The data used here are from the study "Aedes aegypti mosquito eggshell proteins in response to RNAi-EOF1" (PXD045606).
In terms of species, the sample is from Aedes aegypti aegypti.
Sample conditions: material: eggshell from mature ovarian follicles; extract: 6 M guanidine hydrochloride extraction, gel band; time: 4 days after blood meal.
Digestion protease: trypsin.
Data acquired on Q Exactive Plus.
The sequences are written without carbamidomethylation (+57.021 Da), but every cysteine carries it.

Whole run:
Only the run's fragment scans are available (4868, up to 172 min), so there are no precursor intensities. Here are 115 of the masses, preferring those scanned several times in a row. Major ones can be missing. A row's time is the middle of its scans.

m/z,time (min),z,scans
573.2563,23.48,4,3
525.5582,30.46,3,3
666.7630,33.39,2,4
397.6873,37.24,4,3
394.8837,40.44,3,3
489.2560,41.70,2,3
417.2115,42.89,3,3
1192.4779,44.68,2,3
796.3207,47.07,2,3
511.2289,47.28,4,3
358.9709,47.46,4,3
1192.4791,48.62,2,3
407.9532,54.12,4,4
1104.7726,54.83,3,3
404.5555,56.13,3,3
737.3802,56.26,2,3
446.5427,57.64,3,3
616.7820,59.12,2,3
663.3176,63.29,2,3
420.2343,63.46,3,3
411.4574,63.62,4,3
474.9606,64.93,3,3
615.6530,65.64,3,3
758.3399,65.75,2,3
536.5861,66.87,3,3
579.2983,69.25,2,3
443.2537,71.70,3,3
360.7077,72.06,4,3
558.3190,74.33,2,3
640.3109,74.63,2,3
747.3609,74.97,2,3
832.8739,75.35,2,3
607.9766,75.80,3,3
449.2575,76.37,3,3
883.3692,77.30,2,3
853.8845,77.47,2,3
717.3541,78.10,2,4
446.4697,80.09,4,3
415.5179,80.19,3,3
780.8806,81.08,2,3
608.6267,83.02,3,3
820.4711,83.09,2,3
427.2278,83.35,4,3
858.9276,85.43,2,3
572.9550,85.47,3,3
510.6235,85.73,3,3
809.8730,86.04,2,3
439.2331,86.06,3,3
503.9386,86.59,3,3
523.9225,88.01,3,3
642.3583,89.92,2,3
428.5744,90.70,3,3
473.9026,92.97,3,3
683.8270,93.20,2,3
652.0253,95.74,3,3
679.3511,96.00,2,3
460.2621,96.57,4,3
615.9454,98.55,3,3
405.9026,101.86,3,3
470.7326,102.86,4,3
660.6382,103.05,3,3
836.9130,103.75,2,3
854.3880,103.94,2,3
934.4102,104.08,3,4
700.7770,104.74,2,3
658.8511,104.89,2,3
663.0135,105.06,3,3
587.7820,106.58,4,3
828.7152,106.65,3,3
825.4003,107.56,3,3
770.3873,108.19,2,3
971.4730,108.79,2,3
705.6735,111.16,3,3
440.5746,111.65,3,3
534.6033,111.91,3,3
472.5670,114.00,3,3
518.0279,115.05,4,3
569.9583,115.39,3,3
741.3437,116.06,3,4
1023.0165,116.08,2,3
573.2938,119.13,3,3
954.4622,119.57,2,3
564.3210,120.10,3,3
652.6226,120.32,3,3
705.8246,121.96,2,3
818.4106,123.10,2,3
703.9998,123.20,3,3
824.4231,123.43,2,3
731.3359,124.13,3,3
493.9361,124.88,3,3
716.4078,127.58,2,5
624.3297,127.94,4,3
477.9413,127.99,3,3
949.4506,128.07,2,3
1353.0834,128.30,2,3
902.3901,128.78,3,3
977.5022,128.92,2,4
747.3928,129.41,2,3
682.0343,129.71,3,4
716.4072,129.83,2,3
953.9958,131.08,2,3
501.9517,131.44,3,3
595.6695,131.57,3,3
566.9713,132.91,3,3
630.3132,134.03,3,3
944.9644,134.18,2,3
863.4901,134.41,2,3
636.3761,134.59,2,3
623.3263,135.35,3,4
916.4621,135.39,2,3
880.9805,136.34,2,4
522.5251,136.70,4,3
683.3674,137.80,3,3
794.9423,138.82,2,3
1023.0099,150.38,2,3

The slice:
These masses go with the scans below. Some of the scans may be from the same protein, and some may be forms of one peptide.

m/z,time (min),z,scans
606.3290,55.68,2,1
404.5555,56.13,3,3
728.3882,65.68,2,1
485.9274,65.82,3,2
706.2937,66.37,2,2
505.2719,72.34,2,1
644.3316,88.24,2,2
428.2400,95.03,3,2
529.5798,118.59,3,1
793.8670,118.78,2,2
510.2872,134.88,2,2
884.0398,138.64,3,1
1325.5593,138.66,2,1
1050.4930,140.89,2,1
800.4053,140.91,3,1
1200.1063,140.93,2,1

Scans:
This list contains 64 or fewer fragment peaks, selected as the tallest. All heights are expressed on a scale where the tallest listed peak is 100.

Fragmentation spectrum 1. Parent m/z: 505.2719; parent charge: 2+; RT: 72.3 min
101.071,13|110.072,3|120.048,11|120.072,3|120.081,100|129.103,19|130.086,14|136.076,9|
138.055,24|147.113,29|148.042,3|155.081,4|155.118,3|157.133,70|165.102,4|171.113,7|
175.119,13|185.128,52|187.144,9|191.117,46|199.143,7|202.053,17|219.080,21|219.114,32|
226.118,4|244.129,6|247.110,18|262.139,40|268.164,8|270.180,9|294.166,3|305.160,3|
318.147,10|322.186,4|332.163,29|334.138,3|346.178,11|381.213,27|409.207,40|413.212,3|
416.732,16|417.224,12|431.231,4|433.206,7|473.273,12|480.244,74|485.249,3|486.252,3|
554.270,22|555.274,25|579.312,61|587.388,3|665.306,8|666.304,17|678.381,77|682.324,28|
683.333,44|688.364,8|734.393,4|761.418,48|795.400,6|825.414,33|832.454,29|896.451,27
Potential peptides:
1. LAM(+15.99)VVAFDK [confident]
Source protein: AAEL006126-PA (AaeL_AAEL006126, Q177I5)
Peaks accounted for: y1 (147.113); y2 (262.139); y3 (409.207); y4 (480.244); y5 (579.312); y6 (678.381); y7 (825.414); y7 2+ (413.212); y8 (896.451); b2 (185.128); b3 (332.163); b4 (431.231); y1-H2O (129.103); y1-NH3 (130.086); y2-H2O (244.129); y7-CH4SO (761.418); y7-CH4SO 2+ (381.213); y8-CH4SO (832.454); b3-CH4SO (268.164); a2 (157.133); precursor-CH4SO 2+ (473.273); VA internal (171.113); AF-CO internal (191.117); VV internal (199.143); AM(+15.99) internal (219.080); AF internal (219.114); M(+15.99)V internal (247.110); VVA internal (270.180); AM(+15.99)V internal (318.147); AFD internal (334.138); M(+15.99)VV internal (346.178); VAFD internal (433.206); immonium F (120.081)

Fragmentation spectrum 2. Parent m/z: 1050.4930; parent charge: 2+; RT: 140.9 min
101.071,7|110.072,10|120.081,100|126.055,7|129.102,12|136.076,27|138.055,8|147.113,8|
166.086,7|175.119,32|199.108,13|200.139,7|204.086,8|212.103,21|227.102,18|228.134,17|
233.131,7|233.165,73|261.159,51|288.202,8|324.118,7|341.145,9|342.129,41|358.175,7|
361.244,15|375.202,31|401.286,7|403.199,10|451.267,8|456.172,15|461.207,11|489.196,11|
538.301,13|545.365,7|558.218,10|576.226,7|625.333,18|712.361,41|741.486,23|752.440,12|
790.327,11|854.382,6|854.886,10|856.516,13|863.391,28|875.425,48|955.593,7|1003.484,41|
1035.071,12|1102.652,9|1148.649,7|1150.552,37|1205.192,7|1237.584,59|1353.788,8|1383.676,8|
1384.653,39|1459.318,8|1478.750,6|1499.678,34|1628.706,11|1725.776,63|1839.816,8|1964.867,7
Potential peptides:
1. FLNPEDFSFQYSSSYIR [confident]
Source protein: AAEL006126-PA (AaeL_AAEL006126, Q177I5)
Peaks accounted for: y1 (175.119); y2 (288.202); y3 (451.267); y4 (538.301); y5 (625.333); y6 (712.361); y7 (875.425); y8 (1003.484); y9 (1150.552); y10 (1237.584); y11 (1384.653); y12 (1499.678); y14 (1725.776); y15 (1839.816); b2 (261.159); b3 (375.202); b7 (863.391); y14-H2O 2+ (854.382); b3-NH3 (358.175); a2 (233.165); PE-CO internal (199.108); LN-CO internal (200.139); NP internal (212.103); PE internal (227.102); LN internal (228.134); PED-H2O internal (324.118); NPE internal (341.145); PED internal (342.129); NPED internal (456.172); PEDF internal (489.196); PEDFS internal (576.226); immonium Q (101.071); immonium F (120.081); immonium Y (136.076); y14-H2O 2+ isotope (854.886)

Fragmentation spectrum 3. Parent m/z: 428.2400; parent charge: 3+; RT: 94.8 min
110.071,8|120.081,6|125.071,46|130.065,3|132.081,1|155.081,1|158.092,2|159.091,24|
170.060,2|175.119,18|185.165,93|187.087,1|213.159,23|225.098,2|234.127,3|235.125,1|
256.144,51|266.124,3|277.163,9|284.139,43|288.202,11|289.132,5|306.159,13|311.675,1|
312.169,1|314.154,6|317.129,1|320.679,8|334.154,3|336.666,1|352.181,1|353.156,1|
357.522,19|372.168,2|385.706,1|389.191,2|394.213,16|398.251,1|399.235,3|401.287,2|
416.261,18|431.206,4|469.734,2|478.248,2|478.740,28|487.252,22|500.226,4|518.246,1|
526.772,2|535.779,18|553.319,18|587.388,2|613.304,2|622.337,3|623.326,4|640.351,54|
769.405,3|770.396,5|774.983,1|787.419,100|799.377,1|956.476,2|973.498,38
Potential peptides:
1. IVPWFSHQLR [confident]
Source protein: AAEL006126-PA (AaeL_AAEL006126, Q177I5)
Peaks accounted for: y1 (175.119); y2 (288.202); y3 (416.261); y4 (553.319); y4 2+ (277.163); y5 (640.351); y5 2+ (320.679); y6 (787.419); y6 2+ (394.213); y7 (973.498); y7 2+ (487.252); y8 2+ (535.779); y8 3+ (357.522); b2 (213.159); y1-NH3 (158.092); y3-H2O (398.251); y3-NH3 (399.235); y5-H2O (622.337); y5-NH3 (623.326); y5-H2O 2+ (311.675); y5-NH3 2+ (312.169); y6-H2O (769.405); y6-NH3 (770.396); y7-NH3 (956.476); y7-H2O 2+ (478.248); y7-NH3 2+ (478.740); y8-H2O 2+ (526.772); a2 (185.165); SH internal (225.098); PW-CO internal (256.144); HQ internal (266.124); PW internal (284.139); WF-CO internal (306.159); WF internal (334.154); SHQ internal (353.156); FSH internal (372.168); PWF internal (431.206); FSHQ internal (500.226); immonium H (110.071); immonium F (120.081); immonium W (159.091)

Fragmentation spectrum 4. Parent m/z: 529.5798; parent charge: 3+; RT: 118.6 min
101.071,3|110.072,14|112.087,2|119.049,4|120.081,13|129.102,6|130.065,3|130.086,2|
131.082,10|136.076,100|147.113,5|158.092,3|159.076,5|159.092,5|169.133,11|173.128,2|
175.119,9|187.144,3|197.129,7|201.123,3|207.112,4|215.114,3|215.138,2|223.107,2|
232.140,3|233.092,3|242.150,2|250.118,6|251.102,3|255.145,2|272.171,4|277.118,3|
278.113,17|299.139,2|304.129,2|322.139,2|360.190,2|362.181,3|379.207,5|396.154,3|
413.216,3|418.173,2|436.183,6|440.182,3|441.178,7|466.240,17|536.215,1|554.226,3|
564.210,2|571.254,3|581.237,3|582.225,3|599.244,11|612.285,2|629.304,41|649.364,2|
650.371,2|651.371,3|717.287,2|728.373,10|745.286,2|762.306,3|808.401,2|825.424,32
Potential peptides:
1. SAYNYYPVYSFGR [confident]
Source protein: AAEL006126-PA (AaeL_AAEL006126, Q177I5)
Peaks accounted for: y1 (175.119); y2 (232.140); y3 (379.207); y4 (466.240); y5 (629.304); y6 (728.373); y7 (825.424); y7 2+ (413.216); b2 (159.076); b3 (322.139); b4 (436.183); b5 (599.244); b6 (762.306); y1-NH3 (158.092); y2-NH3 (215.114); y3-NH3 (362.181); y7-NH3 (808.401); b3-H2O (304.129); b4-H2O (418.173); b5-H2O (581.237); b6-NH3 (745.286); a2 (131.082); a5 (571.254); PV-CO internal (169.133); PV internal (197.129); YS-CO internal (223.107); YS-H2O internal (233.092); YN-CO internal (250.118); YS internal (251.102); YN internal (278.113); YPV internal (360.190); YNY internal (441.178); immonium R-NH3 (112.087); immonium F (120.081); immonium Y (136.076)

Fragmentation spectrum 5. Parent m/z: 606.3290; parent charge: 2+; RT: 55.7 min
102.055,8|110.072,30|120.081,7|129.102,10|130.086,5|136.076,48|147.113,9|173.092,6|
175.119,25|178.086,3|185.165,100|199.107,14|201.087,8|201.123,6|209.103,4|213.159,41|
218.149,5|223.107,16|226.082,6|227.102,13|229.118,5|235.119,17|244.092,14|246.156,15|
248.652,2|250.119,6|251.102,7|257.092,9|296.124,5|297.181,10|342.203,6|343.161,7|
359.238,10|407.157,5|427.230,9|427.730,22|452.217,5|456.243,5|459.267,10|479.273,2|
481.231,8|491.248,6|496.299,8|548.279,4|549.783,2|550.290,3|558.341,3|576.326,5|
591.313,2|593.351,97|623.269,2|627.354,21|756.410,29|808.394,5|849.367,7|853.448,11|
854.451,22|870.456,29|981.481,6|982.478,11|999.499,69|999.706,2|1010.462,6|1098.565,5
Potential peptides:
1. LVENYPHLAR [confident]
Source protein: AAEL006126-PA (AaeL_AAEL006126, Q177I5)
Peaks accounted for: y1 (175.119); y2 (246.156); y3 (359.238); y4 (496.299); y5 (593.351); y5 2+ (297.181); y6 (756.410); y7 (870.456); y8 (999.499); y9 (1098.565); y9 2+ (549.783); b2 (213.159); b3 (342.203); b4 (456.243); y4-NH3 (479.273); y5-NH3 (576.326); y8-H2O (981.481); y8-NH3 (982.478); y8-H2O 2+ (491.248); a2 (185.165); VE-CO internal (201.123); EN-H2O internal (226.082); VE internal (229.118); PH internal (235.119); EN internal (244.092); VEN internal (343.161); ENY internal (407.157); immonium E (102.055); immonium H (110.072); immonium Y (136.076); y9 2+ isotope (550.290)

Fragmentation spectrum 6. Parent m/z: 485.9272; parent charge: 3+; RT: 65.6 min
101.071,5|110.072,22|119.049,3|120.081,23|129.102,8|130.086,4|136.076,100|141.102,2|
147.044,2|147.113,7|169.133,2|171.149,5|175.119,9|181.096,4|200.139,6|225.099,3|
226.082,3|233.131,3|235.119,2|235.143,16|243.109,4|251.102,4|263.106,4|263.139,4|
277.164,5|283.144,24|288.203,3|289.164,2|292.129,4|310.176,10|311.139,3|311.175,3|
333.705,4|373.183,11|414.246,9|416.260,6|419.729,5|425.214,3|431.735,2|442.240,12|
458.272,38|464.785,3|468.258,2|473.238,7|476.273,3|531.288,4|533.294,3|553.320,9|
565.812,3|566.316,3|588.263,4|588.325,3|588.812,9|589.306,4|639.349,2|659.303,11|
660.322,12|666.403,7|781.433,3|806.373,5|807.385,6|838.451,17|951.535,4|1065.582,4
Potential peptides:
1. VYQNIGDIHQIR [confident]
Source protein: AAEL006126-PA (AaeL_AAEL006126, Q177I5)
Peaks accounted for: y1 (175.119); y2 (288.203); y3 (416.260); y4 (553.320); y4 2+ (277.164); y5 (666.403); y5 2+ (333.705); y6 (781.433); y7 (838.451); y7 2+ (419.729); y8 (951.535); y8 2+ (476.273); y9 (1065.582); y9 2+ (533.294); b2 (263.139); y10-NH3 2+ (588.812); b3-H2O (373.183); a2 (235.143); QN internal (243.109); YQ internal (292.129); immonium Q (101.071); immonium H (110.072); immonium Y (136.076)

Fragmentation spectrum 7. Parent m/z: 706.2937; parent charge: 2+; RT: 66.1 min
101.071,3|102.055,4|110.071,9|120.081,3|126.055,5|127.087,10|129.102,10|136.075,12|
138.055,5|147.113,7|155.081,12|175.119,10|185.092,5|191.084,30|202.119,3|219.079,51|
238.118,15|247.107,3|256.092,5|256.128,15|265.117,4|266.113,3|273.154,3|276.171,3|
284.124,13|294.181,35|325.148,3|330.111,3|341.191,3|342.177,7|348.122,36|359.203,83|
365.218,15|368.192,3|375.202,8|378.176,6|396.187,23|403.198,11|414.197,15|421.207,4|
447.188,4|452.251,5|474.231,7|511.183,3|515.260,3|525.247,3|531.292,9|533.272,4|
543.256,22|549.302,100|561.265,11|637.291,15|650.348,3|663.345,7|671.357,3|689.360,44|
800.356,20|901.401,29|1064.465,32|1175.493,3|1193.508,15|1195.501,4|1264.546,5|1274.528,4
Potential peptides:
1. M(+15.99)AEYTYYDPSR [confident]
Source protein: AAEL006126-PA (AaeL_AAEL006126, Q177I5)
Peaks accounted for: y1 (175.119); y3 (359.203); y4 (474.231); y5 (637.291); y6 (800.356); y7 (901.401); y8 (1064.465); y9 (1193.508); y10 (1264.546); b2 (219.079); b3 (348.122); b4 (511.183); y3-H2O (341.191); y3-NH3 (342.177); y9-H2O (1175.493); b2-CH4SO (155.081); b3-CH4SO (284.124); b3-H2O (330.111); b4-CH4SO (447.188); a2 (191.084); PS internal (185.092); YT-H2O internal (247.107); YT internal (265.117); immonium E (102.055); immonium Y (136.075)

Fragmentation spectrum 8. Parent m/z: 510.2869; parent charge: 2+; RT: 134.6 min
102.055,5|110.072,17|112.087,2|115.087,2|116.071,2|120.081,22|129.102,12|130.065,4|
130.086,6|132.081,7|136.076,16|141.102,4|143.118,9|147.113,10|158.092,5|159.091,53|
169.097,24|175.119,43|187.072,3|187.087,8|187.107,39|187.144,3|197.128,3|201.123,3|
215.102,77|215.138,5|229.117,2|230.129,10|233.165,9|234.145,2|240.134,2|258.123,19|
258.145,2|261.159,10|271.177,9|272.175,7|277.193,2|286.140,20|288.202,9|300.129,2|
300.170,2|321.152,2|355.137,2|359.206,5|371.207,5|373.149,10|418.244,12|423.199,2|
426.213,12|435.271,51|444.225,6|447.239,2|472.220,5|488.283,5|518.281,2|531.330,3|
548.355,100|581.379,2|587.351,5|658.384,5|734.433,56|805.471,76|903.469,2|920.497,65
Potential peptides:
1. VDAWIFIR [confident]
Source protein: AAEL006126-PA (AaeL_AAEL006126, Q177I5)
Peaks accounted for: y1 (175.119); y2 (288.202); y3 (435.271); y4 (548.355); y5 (734.433); y6 (805.471); y7 (920.497); b2 (215.102); b3 (286.140); b4 (472.220); y1-NH3 (158.092); y2-NH3 (271.177); y3-NH3 (418.244); y4-NH3 (531.330); y5-NH3 2+ (359.206); y7-NH3 (903.469); a2 (187.107); a3 (258.145); a4 (444.225); DA internal (187.072); AW-CO internal (230.129); IF-CO internal (233.165); AW internal (258.123); IF internal (261.159); WI-CO internal (272.175); WI internal (300.170); AWI internal (371.207); DAW internal (373.149); WIF internal (447.239); immonium R-NH3 (112.087); immonium F (120.081); immonium W (159.091)

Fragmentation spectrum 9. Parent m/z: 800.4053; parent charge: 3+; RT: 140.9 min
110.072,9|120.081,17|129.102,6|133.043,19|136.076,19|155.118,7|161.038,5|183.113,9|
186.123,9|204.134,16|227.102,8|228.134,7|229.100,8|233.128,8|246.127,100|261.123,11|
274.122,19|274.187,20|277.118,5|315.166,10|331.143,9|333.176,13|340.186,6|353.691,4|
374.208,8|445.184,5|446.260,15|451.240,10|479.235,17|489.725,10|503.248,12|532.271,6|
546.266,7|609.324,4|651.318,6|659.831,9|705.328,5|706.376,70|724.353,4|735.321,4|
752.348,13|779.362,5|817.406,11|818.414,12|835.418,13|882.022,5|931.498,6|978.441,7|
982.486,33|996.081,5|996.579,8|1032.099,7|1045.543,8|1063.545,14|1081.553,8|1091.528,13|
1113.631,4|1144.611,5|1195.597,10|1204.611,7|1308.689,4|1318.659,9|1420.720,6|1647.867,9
Potential peptides:
1. CLGNLGHPEILNVFEPYLEGK [confident]
Source protein: AAEL006126-PA (AaeL_AAEL006126, Q177I5)
Peaks accounted for: y2 (204.134); y3 (333.176); y4 (446.260); y5 (609.324); y6 (706.376); y6 2+ (353.691); y7 (835.418); y8 (982.486); y9 (1081.553); y10 (1195.597); y11 (1308.689); y14 (1647.867); y19 2+ (1063.545); b2 (274.122); b3 (331.143); b4 (445.184); b7 (752.348); b9 (978.441); b9 2+ (489.725); b10 (1091.528); b10 2+ (546.266); b11 (1204.611); b12 (1318.659); b12 2+ (659.831); y1-H2O (129.102); y2-H2O (186.123); y3-H2O (315.166); y7-H2O (817.406); y9-H2O 2+ (532.271); b7-NH3 (735.321); b12-NH3 2+ (651.318); a1 (133.043); a2 (246.127); a7 (724.353); PE internal (227.102); NL internal (228.134); PY-CO internal (233.128); PY internal (261.123); FE internal (277.118); PEI internal (340.186); PYL internal (374.208); EPYL internal (503.248); immonium H (110.072); immonium F (120.081); immonium Y (136.076)

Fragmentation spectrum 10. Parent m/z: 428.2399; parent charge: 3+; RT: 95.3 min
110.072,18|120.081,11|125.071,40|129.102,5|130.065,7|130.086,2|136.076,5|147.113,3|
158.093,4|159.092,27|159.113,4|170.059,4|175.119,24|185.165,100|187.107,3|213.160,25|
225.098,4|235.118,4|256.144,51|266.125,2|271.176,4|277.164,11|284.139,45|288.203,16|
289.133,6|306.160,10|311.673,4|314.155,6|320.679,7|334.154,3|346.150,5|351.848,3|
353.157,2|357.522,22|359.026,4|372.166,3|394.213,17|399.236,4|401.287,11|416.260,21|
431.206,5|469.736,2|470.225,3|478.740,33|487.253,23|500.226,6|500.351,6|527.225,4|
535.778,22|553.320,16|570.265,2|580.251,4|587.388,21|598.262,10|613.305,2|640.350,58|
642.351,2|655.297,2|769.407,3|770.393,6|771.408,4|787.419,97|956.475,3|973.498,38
Same precursor as scan 3. Recurring here: that scan's y5, y5 2+, y6, y6 2+, y7, y7 2+, y8 2+ and y8 3+.
Potential peptides:
1. IVPWFSHQLR [confident]
Source protein: AAEL006126-PA (AaeL_AAEL006126, Q177I5)
Peaks accounted for: y1 (175.119); y2 (288.203); y3 (416.260); y4 (553.320); y4 2+ (277.164); y5 (640.350); y5 2+ (320.679); y6 (787.419); y6 2+ (394.213); y7 (973.498); y7 2+ (487.253); y8 2+ (535.778); y8 3+ (357.522); b2 (213.160); y1-NH3 (158.093); y2-NH3 (271.176); y3-NH3 (399.236); y5-H2O 2+ (311.673); y6-H2O (769.407); y6-NH3 (770.393); y7-NH3 (956.475); y7-NH3 2+ (478.740); a2 (185.165); SH internal (225.098); PW-CO internal (256.144); HQ internal (266.125); PW internal (284.139); WF-CO internal (306.160); WF internal (334.154); SHQ internal (353.157); FSH internal (372.166); PWF internal (431.206); FSHQ internal (500.226); PWFSH internal (655.297); immonium H (110.072); immonium F (120.081); immonium W (159.092)

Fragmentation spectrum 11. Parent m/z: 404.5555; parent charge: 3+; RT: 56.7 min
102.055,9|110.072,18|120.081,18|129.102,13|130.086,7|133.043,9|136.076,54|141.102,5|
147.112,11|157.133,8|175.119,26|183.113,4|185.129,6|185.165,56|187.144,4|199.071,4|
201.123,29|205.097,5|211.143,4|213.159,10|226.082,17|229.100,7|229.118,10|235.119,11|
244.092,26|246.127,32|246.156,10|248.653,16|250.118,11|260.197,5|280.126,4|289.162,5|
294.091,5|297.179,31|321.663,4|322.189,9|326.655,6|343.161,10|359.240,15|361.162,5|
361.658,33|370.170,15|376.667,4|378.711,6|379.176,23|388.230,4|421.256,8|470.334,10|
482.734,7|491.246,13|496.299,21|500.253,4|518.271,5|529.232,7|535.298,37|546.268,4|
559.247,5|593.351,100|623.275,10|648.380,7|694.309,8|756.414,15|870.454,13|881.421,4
Same neutral mass as scan 5, in a different charge state. Recurring here: scan 5's y1, y2, y3, y4, y5, y5 2+, y6 and y7.
Potential peptides:
1. LVENYPHLAR [confident]
Source protein: AAEL006126-PA (AaeL_AAEL006126, Q177I5)
Peaks accounted for: y1 (175.119); y2 (246.156); y3 (359.240); y4 (496.299); y4 2+ (248.653); y5 (593.351); y5 2+ (297.179); y6 (756.414); y6 2+ (378.711); y7 (870.454); y8 2+ (500.253); b2 (213.159); y8-H2O 2+ (491.246); a2 (185.165); LA-CO internal (157.133); LA internal (185.129); VE-CO internal (201.123); EN-H2O internal (226.082); VE internal (229.118); PH internal (235.119); EN internal (244.092); HLA internal (322.189); VEN internal (343.161); immonium E (102.055); immonium H (110.072); immonium Y (136.076)

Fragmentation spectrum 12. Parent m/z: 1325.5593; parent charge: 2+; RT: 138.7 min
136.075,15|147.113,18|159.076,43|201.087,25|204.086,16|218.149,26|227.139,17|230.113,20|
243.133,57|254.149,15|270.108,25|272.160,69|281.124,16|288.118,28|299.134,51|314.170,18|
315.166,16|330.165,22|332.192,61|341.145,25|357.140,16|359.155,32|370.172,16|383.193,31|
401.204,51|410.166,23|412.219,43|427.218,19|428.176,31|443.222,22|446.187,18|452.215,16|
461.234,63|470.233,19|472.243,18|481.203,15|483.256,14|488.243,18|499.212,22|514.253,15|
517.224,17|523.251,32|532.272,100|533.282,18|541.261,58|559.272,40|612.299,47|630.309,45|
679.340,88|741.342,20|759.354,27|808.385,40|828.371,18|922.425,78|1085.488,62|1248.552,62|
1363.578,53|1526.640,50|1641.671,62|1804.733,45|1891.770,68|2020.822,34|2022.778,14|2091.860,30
Potential peptides:
1. SALESAAESYDYDYYNEFAENAK [confident]
Source protein: AAEL006126-PA (AaeL_AAEL006126, Q177I5)
Peaks accounted for: y1 (147.113); y2 (218.149); y3 (332.192); y4 (461.234); y5 (532.272); y6 (679.340); y7 (808.385); y8 (922.425); y9 (1085.488); y10 (1248.552); y11 (1363.578); y12 (1526.640); y13 (1641.671); y14 (1804.733); y15 (1891.770); y16 (2020.822); y17 (2091.860); b2 (159.076); b3 (272.160); b4 (401.204); b6 (559.272); b7 (630.309); b8 (759.354); y3-NH3 (315.166); y4-H2O (443.222); b3-H2O (254.149); b4-H2O (383.193); b6-H2O (541.261); b7-H2O (612.299); b8-H2O (741.342); b9-H2O (828.371); AE internal (201.087); SAA internal (230.113); LE internal (243.133); ESA-H2O internal (270.108); ESA internal (288.118); ALE internal (314.170); LES internal (330.165); ESAA internal (359.155); immonium Y (136.075)

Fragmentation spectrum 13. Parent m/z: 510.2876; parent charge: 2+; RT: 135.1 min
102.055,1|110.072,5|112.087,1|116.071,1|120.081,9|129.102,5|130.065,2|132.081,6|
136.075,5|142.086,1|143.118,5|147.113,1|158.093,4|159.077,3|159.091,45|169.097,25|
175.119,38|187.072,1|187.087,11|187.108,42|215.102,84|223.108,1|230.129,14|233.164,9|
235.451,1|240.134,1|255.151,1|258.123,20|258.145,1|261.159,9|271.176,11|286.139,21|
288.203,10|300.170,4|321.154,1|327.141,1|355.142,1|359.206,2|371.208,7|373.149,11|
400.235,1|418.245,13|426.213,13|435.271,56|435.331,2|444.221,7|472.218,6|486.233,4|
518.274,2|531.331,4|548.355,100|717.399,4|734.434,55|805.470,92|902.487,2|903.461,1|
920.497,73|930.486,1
Same precursor as scan 8. Shared peaks include scan 8's b4, y1, y2, y3, y4, y5, y6 and y7.
Potential peptides:
1. VDAWIFIR [confident]
Source protein: AAEL006126-PA (AaeL_AAEL006126, Q177I5)
Peaks accounted for: y1 (175.119); y2 (288.203); y3 (435.271); y4 (548.355); y5 (734.434); y6 (805.470); y7 (920.497); b2 (215.102); b3 (286.139); b4 (472.218); y1-NH3 (158.093); y2-NH3 (271.176); y3-NH3 (418.245); y4-NH3 (531.331); y5-NH3 2+ (359.206); y7-H2O (902.487); a2 (187.108); a3 (258.145); a4 (444.221); DA-CO internal (159.077); DA internal (187.072); AW-CO internal (230.129); IF-CO internal (233.164); AW internal (258.123); IF internal (261.159); WI internal (300.170); AWI internal (371.208); DAW internal (373.149); DAWI internal (486.233); AWIF internal (518.274); immonium R-NH3 (112.087); immonium F (120.081); immonium W (159.091)

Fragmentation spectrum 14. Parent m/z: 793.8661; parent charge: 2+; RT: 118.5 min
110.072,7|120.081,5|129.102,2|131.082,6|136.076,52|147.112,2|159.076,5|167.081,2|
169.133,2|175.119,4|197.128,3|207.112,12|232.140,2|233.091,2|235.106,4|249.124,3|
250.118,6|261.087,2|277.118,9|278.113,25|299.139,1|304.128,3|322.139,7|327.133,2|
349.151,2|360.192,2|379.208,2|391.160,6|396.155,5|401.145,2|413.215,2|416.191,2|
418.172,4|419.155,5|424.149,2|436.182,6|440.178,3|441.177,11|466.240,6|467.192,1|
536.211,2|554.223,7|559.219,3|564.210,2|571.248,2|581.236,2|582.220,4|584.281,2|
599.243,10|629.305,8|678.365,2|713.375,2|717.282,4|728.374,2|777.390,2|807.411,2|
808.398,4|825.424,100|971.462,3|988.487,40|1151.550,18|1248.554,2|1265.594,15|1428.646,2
Same neutral mass as scan 4, in a different charge state and at about the same time. Recurring here: scan 4's y1, y2, y3, y4, y5, y6, y7 and y7 2+.
Potential peptides:
1. SAYNYYPVYSFGR [confident]
Source protein: AAEL006126-PA (AaeL_AAEL006126, Q177I5)
Peaks accounted for: y1 (175.119); y2 (232.140); y3 (379.208); y4 (466.240); y5 (629.305); y6 (728.374); y7 (825.424); y7 2+ (413.215); y8 (988.487); y9 (1151.550); y10 (1265.594); y11 (1428.646); b2 (159.076); b3 (322.139); b4 (436.182); b5 (599.243); y7-H2O (807.411); y7-NH3 (808.398); y8-NH3 (971.462); b3-H2O (304.128); b4-H2O (418.172); b4-NH3 (419.155); b5-H2O (581.236); b5-NH3 (582.220); a2 (131.082); a5 (571.248); PV-CO internal (169.133); PV internal (197.128); AY-CO internal (207.112); AY internal (235.106); YN-CO internal (250.118); YN internal (278.113); YY-CO internal (299.139); YY internal (327.133); AYN internal (349.151); YPV internal (360.192); YNY internal (441.177); immonium F (120.081); immonium Y (136.076)

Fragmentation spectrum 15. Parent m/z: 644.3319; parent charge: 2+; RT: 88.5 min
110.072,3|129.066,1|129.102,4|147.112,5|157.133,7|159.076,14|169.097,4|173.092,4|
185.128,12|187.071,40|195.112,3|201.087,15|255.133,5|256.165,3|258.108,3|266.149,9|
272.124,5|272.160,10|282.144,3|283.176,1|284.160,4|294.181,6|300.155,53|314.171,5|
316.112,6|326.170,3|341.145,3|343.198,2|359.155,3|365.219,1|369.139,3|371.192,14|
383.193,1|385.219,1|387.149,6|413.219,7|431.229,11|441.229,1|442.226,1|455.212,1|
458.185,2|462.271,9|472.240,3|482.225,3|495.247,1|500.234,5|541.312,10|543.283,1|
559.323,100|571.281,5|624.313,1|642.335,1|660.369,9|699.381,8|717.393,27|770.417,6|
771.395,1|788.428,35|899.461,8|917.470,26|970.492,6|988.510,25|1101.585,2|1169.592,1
Potential peptides:
1. DALAEAGTPPAFK [confident]
Source protein: AAEL006126-PA (AaeL_AAEL006126, Q177I5)
Peaks accounted for: y1 (147.112); y2 (294.181); y3 (365.219); y4 (462.271); y5 (559.323); y6 (660.369); y7 (717.393); y8 (788.428); y9 (917.470); y10 (988.510); y11 (1101.585); b2 (187.071); b3 (300.155); b4 (371.192); b5 (500.234); y1-H2O (129.102); y7-H2O (699.381); y8-H2O (770.417); y8-NH3 (771.395); y9-H2O (899.461); y10-H2O (970.492); b3-H2O (282.144); b5-H2O (482.225); a2 (159.076); a3 (272.160); a4 (343.198); a5 (472.240); AG internal (129.066); AL-CO internal (157.133); PA internal (169.097); AE-CO internal (173.092); AL internal (185.128); PP internal (195.112); AE internal (201.087); ALA internal (256.165); EAG internal (258.108); PPA internal (266.149); AEA internal (272.124); LAE internal (314.171); EAGT internal (359.155); PPAF internal (413.219)

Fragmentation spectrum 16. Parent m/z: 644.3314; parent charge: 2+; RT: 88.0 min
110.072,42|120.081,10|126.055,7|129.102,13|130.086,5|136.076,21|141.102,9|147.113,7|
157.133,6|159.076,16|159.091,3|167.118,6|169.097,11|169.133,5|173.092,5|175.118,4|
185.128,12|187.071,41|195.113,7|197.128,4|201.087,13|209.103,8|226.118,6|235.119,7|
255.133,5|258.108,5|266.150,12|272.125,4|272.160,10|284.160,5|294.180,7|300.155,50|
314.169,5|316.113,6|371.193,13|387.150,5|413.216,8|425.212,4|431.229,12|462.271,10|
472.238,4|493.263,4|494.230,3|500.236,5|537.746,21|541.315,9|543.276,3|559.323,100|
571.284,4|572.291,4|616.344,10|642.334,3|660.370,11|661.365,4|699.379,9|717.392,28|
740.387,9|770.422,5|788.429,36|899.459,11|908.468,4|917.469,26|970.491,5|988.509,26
Same precursor as scan 15. The peaks in common include scan 15's y2, y4, y5, y6, y7, y8, y9 and y10.
Potential peptides:
1. DALAEAGTPPAFK [confident]
Source protein: AAEL006126-PA (AaeL_AAEL006126, Q177I5)
Peaks accounted for: y1 (147.113); y2 (294.180); y4 (462.271); y5 (559.323); y6 (660.370); y7 (717.392); y8 (788.429); y9 (917.469); y10 (988.509); b2 (187.071); b3 (300.155); b4 (371.193); b5 (500.236); y1-H2O (129.102); y1-NH3 (130.086); y7-H2O (699.379); y8-H2O (770.422); y9-H2O (899.459); y10-H2O (970.491); a2 (159.076); a3 (272.160); a5 (472.238); PA-CO internal (141.102); AL-CO internal (157.133); PP-CO internal (167.118); PA internal (169.097); AE-CO internal (173.092); AL internal (185.128); PP internal (195.113); AE internal (201.087); EAG internal (258.108); PPA internal (266.150); AEA internal (272.125); LAE internal (314.169); PPAF internal (413.216); immonium F (120.081)

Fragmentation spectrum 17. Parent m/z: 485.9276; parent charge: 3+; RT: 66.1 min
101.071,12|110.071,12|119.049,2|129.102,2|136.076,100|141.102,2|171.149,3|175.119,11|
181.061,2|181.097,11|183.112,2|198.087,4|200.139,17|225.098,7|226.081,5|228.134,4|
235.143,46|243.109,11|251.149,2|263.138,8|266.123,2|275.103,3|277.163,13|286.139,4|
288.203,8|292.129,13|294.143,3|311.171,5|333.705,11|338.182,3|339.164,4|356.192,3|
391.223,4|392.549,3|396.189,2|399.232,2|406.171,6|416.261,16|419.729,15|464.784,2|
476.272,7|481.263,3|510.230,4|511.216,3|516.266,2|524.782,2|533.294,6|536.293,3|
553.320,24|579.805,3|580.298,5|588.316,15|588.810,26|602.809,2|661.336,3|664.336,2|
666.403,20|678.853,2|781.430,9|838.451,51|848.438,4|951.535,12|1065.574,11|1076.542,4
The same precursor as scan 6. Recurring here: scan 6's y5 2+, y6, y7, y7 2+, y8, y8 2+, y9 and y9 2+.
Potential peptides:
1. VYQNIGDIHQIR [confident]
Source protein: AAEL006126-PA (AaeL_AAEL006126, Q177I5)
Peaks accounted for: y1 (175.119); y2 (288.203); y3 (416.261); y4 (553.320); y4 2+ (277.163); y5 (666.403); y5 2+ (333.705); y6 (781.430); y6 2+ (391.223); y7 (838.451); y7 2+ (419.729); y8 (951.535); y8 2+ (476.272); y9 (1065.574); y9 2+ (533.294); y11 2+ (678.853); b2 (263.138); y3-NH3 (399.232); y4-NH3 (536.293); y9-NH3 2+ (524.782); y10-H2O 2+ (588.316); y10-NH3 2+ (588.810); a2 (235.143); NI-CO internal (200.139); NI internal (228.134); QN internal (243.109); IH internal (251.149); HQ internal (266.123); IGD internal (286.139); YQ internal (292.129); QNI internal (356.192); YQN internal (406.171); immonium Q (101.071); immonium H (110.071); immonium Y (136.076)

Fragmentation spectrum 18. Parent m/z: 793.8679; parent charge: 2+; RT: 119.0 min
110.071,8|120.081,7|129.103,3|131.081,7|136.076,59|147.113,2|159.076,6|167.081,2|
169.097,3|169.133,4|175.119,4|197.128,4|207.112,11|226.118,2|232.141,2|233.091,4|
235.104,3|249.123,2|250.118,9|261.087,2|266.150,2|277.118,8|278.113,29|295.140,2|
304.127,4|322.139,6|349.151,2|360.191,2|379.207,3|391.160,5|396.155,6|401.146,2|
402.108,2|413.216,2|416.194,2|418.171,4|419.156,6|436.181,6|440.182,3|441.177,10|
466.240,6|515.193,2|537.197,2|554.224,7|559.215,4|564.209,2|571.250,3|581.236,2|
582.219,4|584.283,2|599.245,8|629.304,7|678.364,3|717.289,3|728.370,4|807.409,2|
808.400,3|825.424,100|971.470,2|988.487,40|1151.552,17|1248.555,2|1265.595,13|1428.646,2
Same precursor as scan 14. The peaks in common include that scan's y5, y6, y7, y7 2+, y8, y9, y10 and y11.
Potential peptides:
1. SAYNYYPVYSFGR [confident]
Source protein: AAEL006126-PA (AaeL_AAEL006126, Q177I5)
Peaks accounted for: y1 (175.119); y2 (232.141); y3 (379.207); y4 (466.240); y5 (629.304); y6 (728.370); y7 (825.424); y7 2+ (413.216); y8 (988.487); y9 (1151.552); y10 (1265.595); y11 (1428.646); b2 (159.076); b3 (322.139); b4 (436.181); b5 (599.245); y7-H2O (807.409); y7-NH3 (808.400); y8-NH3 (971.470); y10-NH3 (1248.555); b3-H2O (304.127); b4-H2O (418.171); b4-NH3 (419.156); b5-H2O (581.236); b5-NH3 (582.219); a2 (131.081); a5 (571.250); PV-CO internal (169.133); PV internal (197.128); YN-CO internal (250.118); YN internal (278.113); AYN internal (349.151); YPV internal (360.191); YNY internal (441.177); immonium F (120.081); immonium Y (136.076)

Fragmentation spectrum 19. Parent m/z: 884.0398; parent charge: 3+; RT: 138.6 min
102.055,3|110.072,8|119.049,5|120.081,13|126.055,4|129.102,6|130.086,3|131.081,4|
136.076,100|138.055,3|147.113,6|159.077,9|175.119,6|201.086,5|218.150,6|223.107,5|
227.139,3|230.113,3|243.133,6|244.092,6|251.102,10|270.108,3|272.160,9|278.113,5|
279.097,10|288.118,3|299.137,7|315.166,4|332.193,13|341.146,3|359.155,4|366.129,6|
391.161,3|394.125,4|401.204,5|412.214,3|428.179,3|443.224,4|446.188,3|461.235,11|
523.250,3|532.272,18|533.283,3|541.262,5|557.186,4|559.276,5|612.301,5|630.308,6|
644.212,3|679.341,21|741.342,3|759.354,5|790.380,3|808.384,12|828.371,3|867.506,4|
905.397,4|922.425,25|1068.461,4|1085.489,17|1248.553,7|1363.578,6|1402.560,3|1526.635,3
Same neutral mass as scan 12, at another charge and at about the same time. Shared peaks include scan 12's y5, y6, y7, y8, y9, y10, y11 and y12.
Potential peptides:
1. SALESAAESYDYDYYNEFAENAK [confident]
Source protein: AAEL006126-PA (AaeL_AAEL006126, Q177I5)
Peaks accounted for: y1 (147.113); y2 (218.150); y3 (332.193); y4 (461.235); y5 (532.272); y6 (679.341); y7 (808.384); y8 (922.425); y9 (1085.489); y10 (1248.553); y11 (1363.578); y12 (1526.635); b2 (159.077); b3 (272.160); b4 (401.204); b6 (559.276); b7 (630.308); b8 (759.354); b13 (1402.560); y1-H2O (129.102); y1-NH3 (130.086); y3-NH3 (315.166); y4-H2O (443.224); y7-H2O (790.380); y8-NH3 (905.397); y9-NH3 (1068.461); b6-H2O (541.262); b7-H2O (612.301); b8-H2O (741.342); b9-H2O (828.371); a2 (131.081); AE internal (201.086); SY-CO internal (223.107); SAA internal (230.113); LE internal (243.133); NE internal (244.092); SY internal (251.102); ESA-H2O internal (270.108); YN internal (278.113); YD internal (279.097); ESA internal (288.118); ESAA internal (359.155); SYD internal (366.129); NEF internal (391.161); DYD internal (394.125); YDYD internal (557.186); immonium E (102.055); immonium F (120.081); immonium Y (136.076)

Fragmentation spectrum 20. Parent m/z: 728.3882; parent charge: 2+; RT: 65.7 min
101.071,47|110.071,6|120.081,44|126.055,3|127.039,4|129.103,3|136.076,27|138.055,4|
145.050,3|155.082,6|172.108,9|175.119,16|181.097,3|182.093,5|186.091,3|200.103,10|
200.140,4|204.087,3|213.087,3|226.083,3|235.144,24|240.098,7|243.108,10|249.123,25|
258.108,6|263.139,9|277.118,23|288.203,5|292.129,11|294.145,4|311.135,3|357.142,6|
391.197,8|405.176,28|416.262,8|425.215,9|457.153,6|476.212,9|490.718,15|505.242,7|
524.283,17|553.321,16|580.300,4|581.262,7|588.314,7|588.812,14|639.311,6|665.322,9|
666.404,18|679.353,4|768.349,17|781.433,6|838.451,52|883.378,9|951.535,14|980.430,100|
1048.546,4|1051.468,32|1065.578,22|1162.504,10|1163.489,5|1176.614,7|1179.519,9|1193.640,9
The same neutral mass as scan 17, at another charge and at about the same time. The peaks in common include scan 17's y2, y3, y4, y5, y6, y7, y8 and y9.
Potential peptides:
1. VYQNIGDIHQIR [confident]
Source protein: AAEL006126-PA (AaeL_AAEL006126, Q177I5)
Peaks accounted for: y1 (175.119); y2 (288.203); y3 (416.262); y4 (553.321); y5 (666.404); y6 (781.433); y7 (838.451); y8 (951.535); y9 (1065.578); y10 (1193.640); b2 (263.139); b3 (391.197); b4 (505.242); y9-NH3 (1048.546); y9-H2O 2+ (524.283); y10-NH3 (1176.614); y10-H2O 2+ (588.314); y10-NH3 2+ (588.812); a2 (235.144); immonium Q (101.071); immonium H (110.071); immonium Y (136.076)

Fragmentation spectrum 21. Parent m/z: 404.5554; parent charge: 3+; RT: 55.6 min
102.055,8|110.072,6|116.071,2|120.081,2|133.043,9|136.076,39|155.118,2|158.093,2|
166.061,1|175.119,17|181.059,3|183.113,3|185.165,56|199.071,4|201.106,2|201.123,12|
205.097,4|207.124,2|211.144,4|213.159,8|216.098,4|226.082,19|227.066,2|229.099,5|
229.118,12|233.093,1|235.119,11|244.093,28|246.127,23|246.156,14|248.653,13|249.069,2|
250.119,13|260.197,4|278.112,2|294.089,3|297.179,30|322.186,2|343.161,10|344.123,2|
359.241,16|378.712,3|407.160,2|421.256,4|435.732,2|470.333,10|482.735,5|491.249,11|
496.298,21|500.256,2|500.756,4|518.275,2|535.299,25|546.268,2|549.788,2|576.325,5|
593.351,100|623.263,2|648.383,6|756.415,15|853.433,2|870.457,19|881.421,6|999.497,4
The same precursor as scan 11. Shared peaks include that scan's y4, y4 2+, y5, y5 2+, y6, y6 2+, y7 and y8 2+.
Potential peptides:
1. LVENYPHLAR [confident]
Source protein: AAEL006126-PA (AaeL_AAEL006126, Q177I5)
Peaks accounted for: y1 (175.119); y2 (246.156); y3 (359.241); y4 (496.298); y4 2+ (248.653); y5 (593.351); y5 2+ (297.179); y6 (756.415); y6 2+ (378.712); y7 (870.457); y7 2+ (435.732); y8 (999.497); y8 2+ (500.256); y9 2+ (549.788); b2 (213.159); y1-NH3 (158.093); y5-NH3 (576.325); y8-H2O 2+ (491.249); a2 (185.165); VE-CO internal (201.123); PH-CO internal (207.124); EN-CO internal (216.098); EN-H2O internal (226.082); VE internal (229.118); PH internal (235.119); EN internal (244.093); NY-CO internal (250.119); NY internal (278.112); HLA internal (322.186); VEN internal (343.161); immonium E (102.055); immonium H (110.072); immonium Y (136.076)

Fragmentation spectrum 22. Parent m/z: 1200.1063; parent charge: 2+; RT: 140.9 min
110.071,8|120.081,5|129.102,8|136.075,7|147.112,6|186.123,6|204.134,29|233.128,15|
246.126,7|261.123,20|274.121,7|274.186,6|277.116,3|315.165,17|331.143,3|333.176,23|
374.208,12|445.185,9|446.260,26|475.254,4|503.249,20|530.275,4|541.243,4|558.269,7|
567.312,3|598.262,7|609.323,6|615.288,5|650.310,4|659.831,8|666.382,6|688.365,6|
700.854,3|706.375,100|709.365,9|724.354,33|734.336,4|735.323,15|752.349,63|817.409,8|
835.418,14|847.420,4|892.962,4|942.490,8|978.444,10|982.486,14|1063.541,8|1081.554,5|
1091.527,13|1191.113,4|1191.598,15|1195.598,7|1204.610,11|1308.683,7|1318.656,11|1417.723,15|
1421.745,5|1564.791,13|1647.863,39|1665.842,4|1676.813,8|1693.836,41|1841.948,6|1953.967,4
Same neutral mass as scan 9, at another charge and at about the same time. Shared peaks include that scan's y6, y7, y8, y9, y10, y11, y14 and y19 2+.
Potential peptides:
1. CLGNLGHPEILNVFEPYLEGK [confident]
Source protein: AAEL006126-PA (AaeL_AAEL006126, Q177I5)
Peaks accounted for: y1 (147.112); y2 (204.134); y3 (333.176); y4 (446.260); y5 (609.323); y6 (706.375); y7 (835.418); y8 (982.486); y9 (1081.554); y10 (1195.598); y11 (1308.683); y14 (1647.863); y15 2+ (892.962); y16 (1841.948); y19 2+ (1063.541); b2 (274.121); b3 (331.143); b4 (445.185); b5 (558.269); b6 (615.288); b7 (752.349); b9 (978.444); b10 (1091.527); b11 (1204.610); b12 (1318.656); b12 2+ (659.831); b13 (1417.723); b13 2+ (709.365); b14 (1564.791); b15 (1693.836); b15 2+ (847.420); y1-H2O (129.102); y2-H2O (186.123); y3-H2O (315.165); y6-H2O (688.365); y7-H2O (817.409); b5-NH3 (541.243); b6-NH3 (598.262); b7-H2O (734.336); b7-NH3 (735.323); b13-NH3 2+ (700.854); b15-NH3 (1676.813); a2 (246.126); a5 (530.275); a7 (724.354); a15 (1665.842); precursor-NH3 2+ (1191.598); PY-CO internal (233.128); PY internal (261.123); FE internal (277.116); PYL internal (374.208); EPYL internal (503.249); PEILN internal (567.312); PEILNV internal (666.382); immonium H (110.071); immonium F (120.081); immonium Y (136.075)

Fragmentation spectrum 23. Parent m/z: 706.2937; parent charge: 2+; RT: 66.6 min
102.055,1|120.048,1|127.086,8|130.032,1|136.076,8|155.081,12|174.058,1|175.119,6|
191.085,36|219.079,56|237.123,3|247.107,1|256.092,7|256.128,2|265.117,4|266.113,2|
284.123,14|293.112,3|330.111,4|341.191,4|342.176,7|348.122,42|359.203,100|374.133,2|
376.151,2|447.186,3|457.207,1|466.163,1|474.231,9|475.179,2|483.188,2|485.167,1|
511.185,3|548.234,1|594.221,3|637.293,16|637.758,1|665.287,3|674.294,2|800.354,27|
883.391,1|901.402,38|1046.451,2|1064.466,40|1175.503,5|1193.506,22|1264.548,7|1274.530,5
The same precursor as scan 7. The peaks in common include that scan's y3, y4, y5, y6, y7, y8, y9 and y10.
Potential peptides:
1. M(+15.99)AEYTYYDPSR [confident]
Source protein: AAEL006126-PA (AaeL_AAEL006126, Q177I5)
Peaks accounted for: y1 (175.119); y3 (359.203); y4 (474.231); y5 (637.293); y6 (800.354); y7 (901.402); y8 (1064.466); y9 (1193.506); y10 (1264.548); b2 (219.079); b3 (348.122); b4 (511.185); y3-H2O (341.191); y3-NH3 (342.176); y4-NH3 (457.207); y7-H2O (883.391); y8-H2O (1046.451); y9-H2O (1175.503); b2-CH4SO (155.081); b3-CH4SO (284.123); b3-H2O (330.111); b4-CH4SO (447.186); b5-CH4SO (548.234); b5-H2O (594.221); a1 (120.048); a2 (191.085); a4 (483.188); precursor-CH4SO 2+ (674.294); YT-CO internal (237.123); YT-H2O internal (247.107); YT internal (265.117); EY internal (293.112); YDP internal (376.151); immonium E (102.055); immonium Y (136.076)

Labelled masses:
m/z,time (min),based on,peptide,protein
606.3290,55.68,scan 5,LVENYPHLAR,AAEL006126-PA (Q177I5)
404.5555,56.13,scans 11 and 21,LVENYPHLAR,AAEL006126-PA (Q177I5)
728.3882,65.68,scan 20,VYQNIGDIHQIR,AAEL006126-PA (Q177I5)
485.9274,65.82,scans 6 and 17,VYQNIGDIHQIR,AAEL006126-PA (Q177I5)
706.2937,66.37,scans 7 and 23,M(+15.99)AEYTYYDPSR,AAEL006126-PA (Q177I5)
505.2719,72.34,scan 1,LAM(+15.99)VVAFDK,AAEL006126-PA (Q177I5)
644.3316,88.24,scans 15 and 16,DALAEAGTPPAFK,AAEL006126-PA (Q177I5)
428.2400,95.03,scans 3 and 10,IVPWFSHQLR,AAEL006126-PA (Q177I5)
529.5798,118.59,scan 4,SAYNYYPVYSFGR,AAEL006126-PA (Q177I5)
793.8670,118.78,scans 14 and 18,SAYNYYPVYSFGR,AAEL006126-PA (Q177I5)
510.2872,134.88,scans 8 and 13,VDAWIFIR,AAEL006126-PA (Q177I5)
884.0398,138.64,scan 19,SALESAAESYDYDYYNEFAENAK,AAEL006126-PA (Q177I5)
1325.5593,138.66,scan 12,SALESAAESYDYDYYNEFAENAK,AAEL006126-PA (Q177I5)
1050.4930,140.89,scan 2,FLNPEDFSFQYSSSYIR,AAEL006126-PA (Q177I5)
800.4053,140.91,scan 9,CLGNLGHPEILNVFEPYLEGK,AAEL006126-PA (Q177I5)
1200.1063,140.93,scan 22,CLGNLGHPEILNVFEPYLEGK,AAEL006126-PA (Q177I5)

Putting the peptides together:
- Scans 1, 2, 3, 4, 5, 6, 7, 8, 9, 10, 11, 12, 13, 14, 15, 16, 17, 18, 19, 20, 21, 22 and 23: 11 peptides of AAEL006126-PA (AaeL_AAEL006126, Q177I5). These scans cover residues 618-638, 712-724, 737-746, 763-783, 792-810, 816-827, 847-857, 865-887 and 892-908 of its 2087 residues.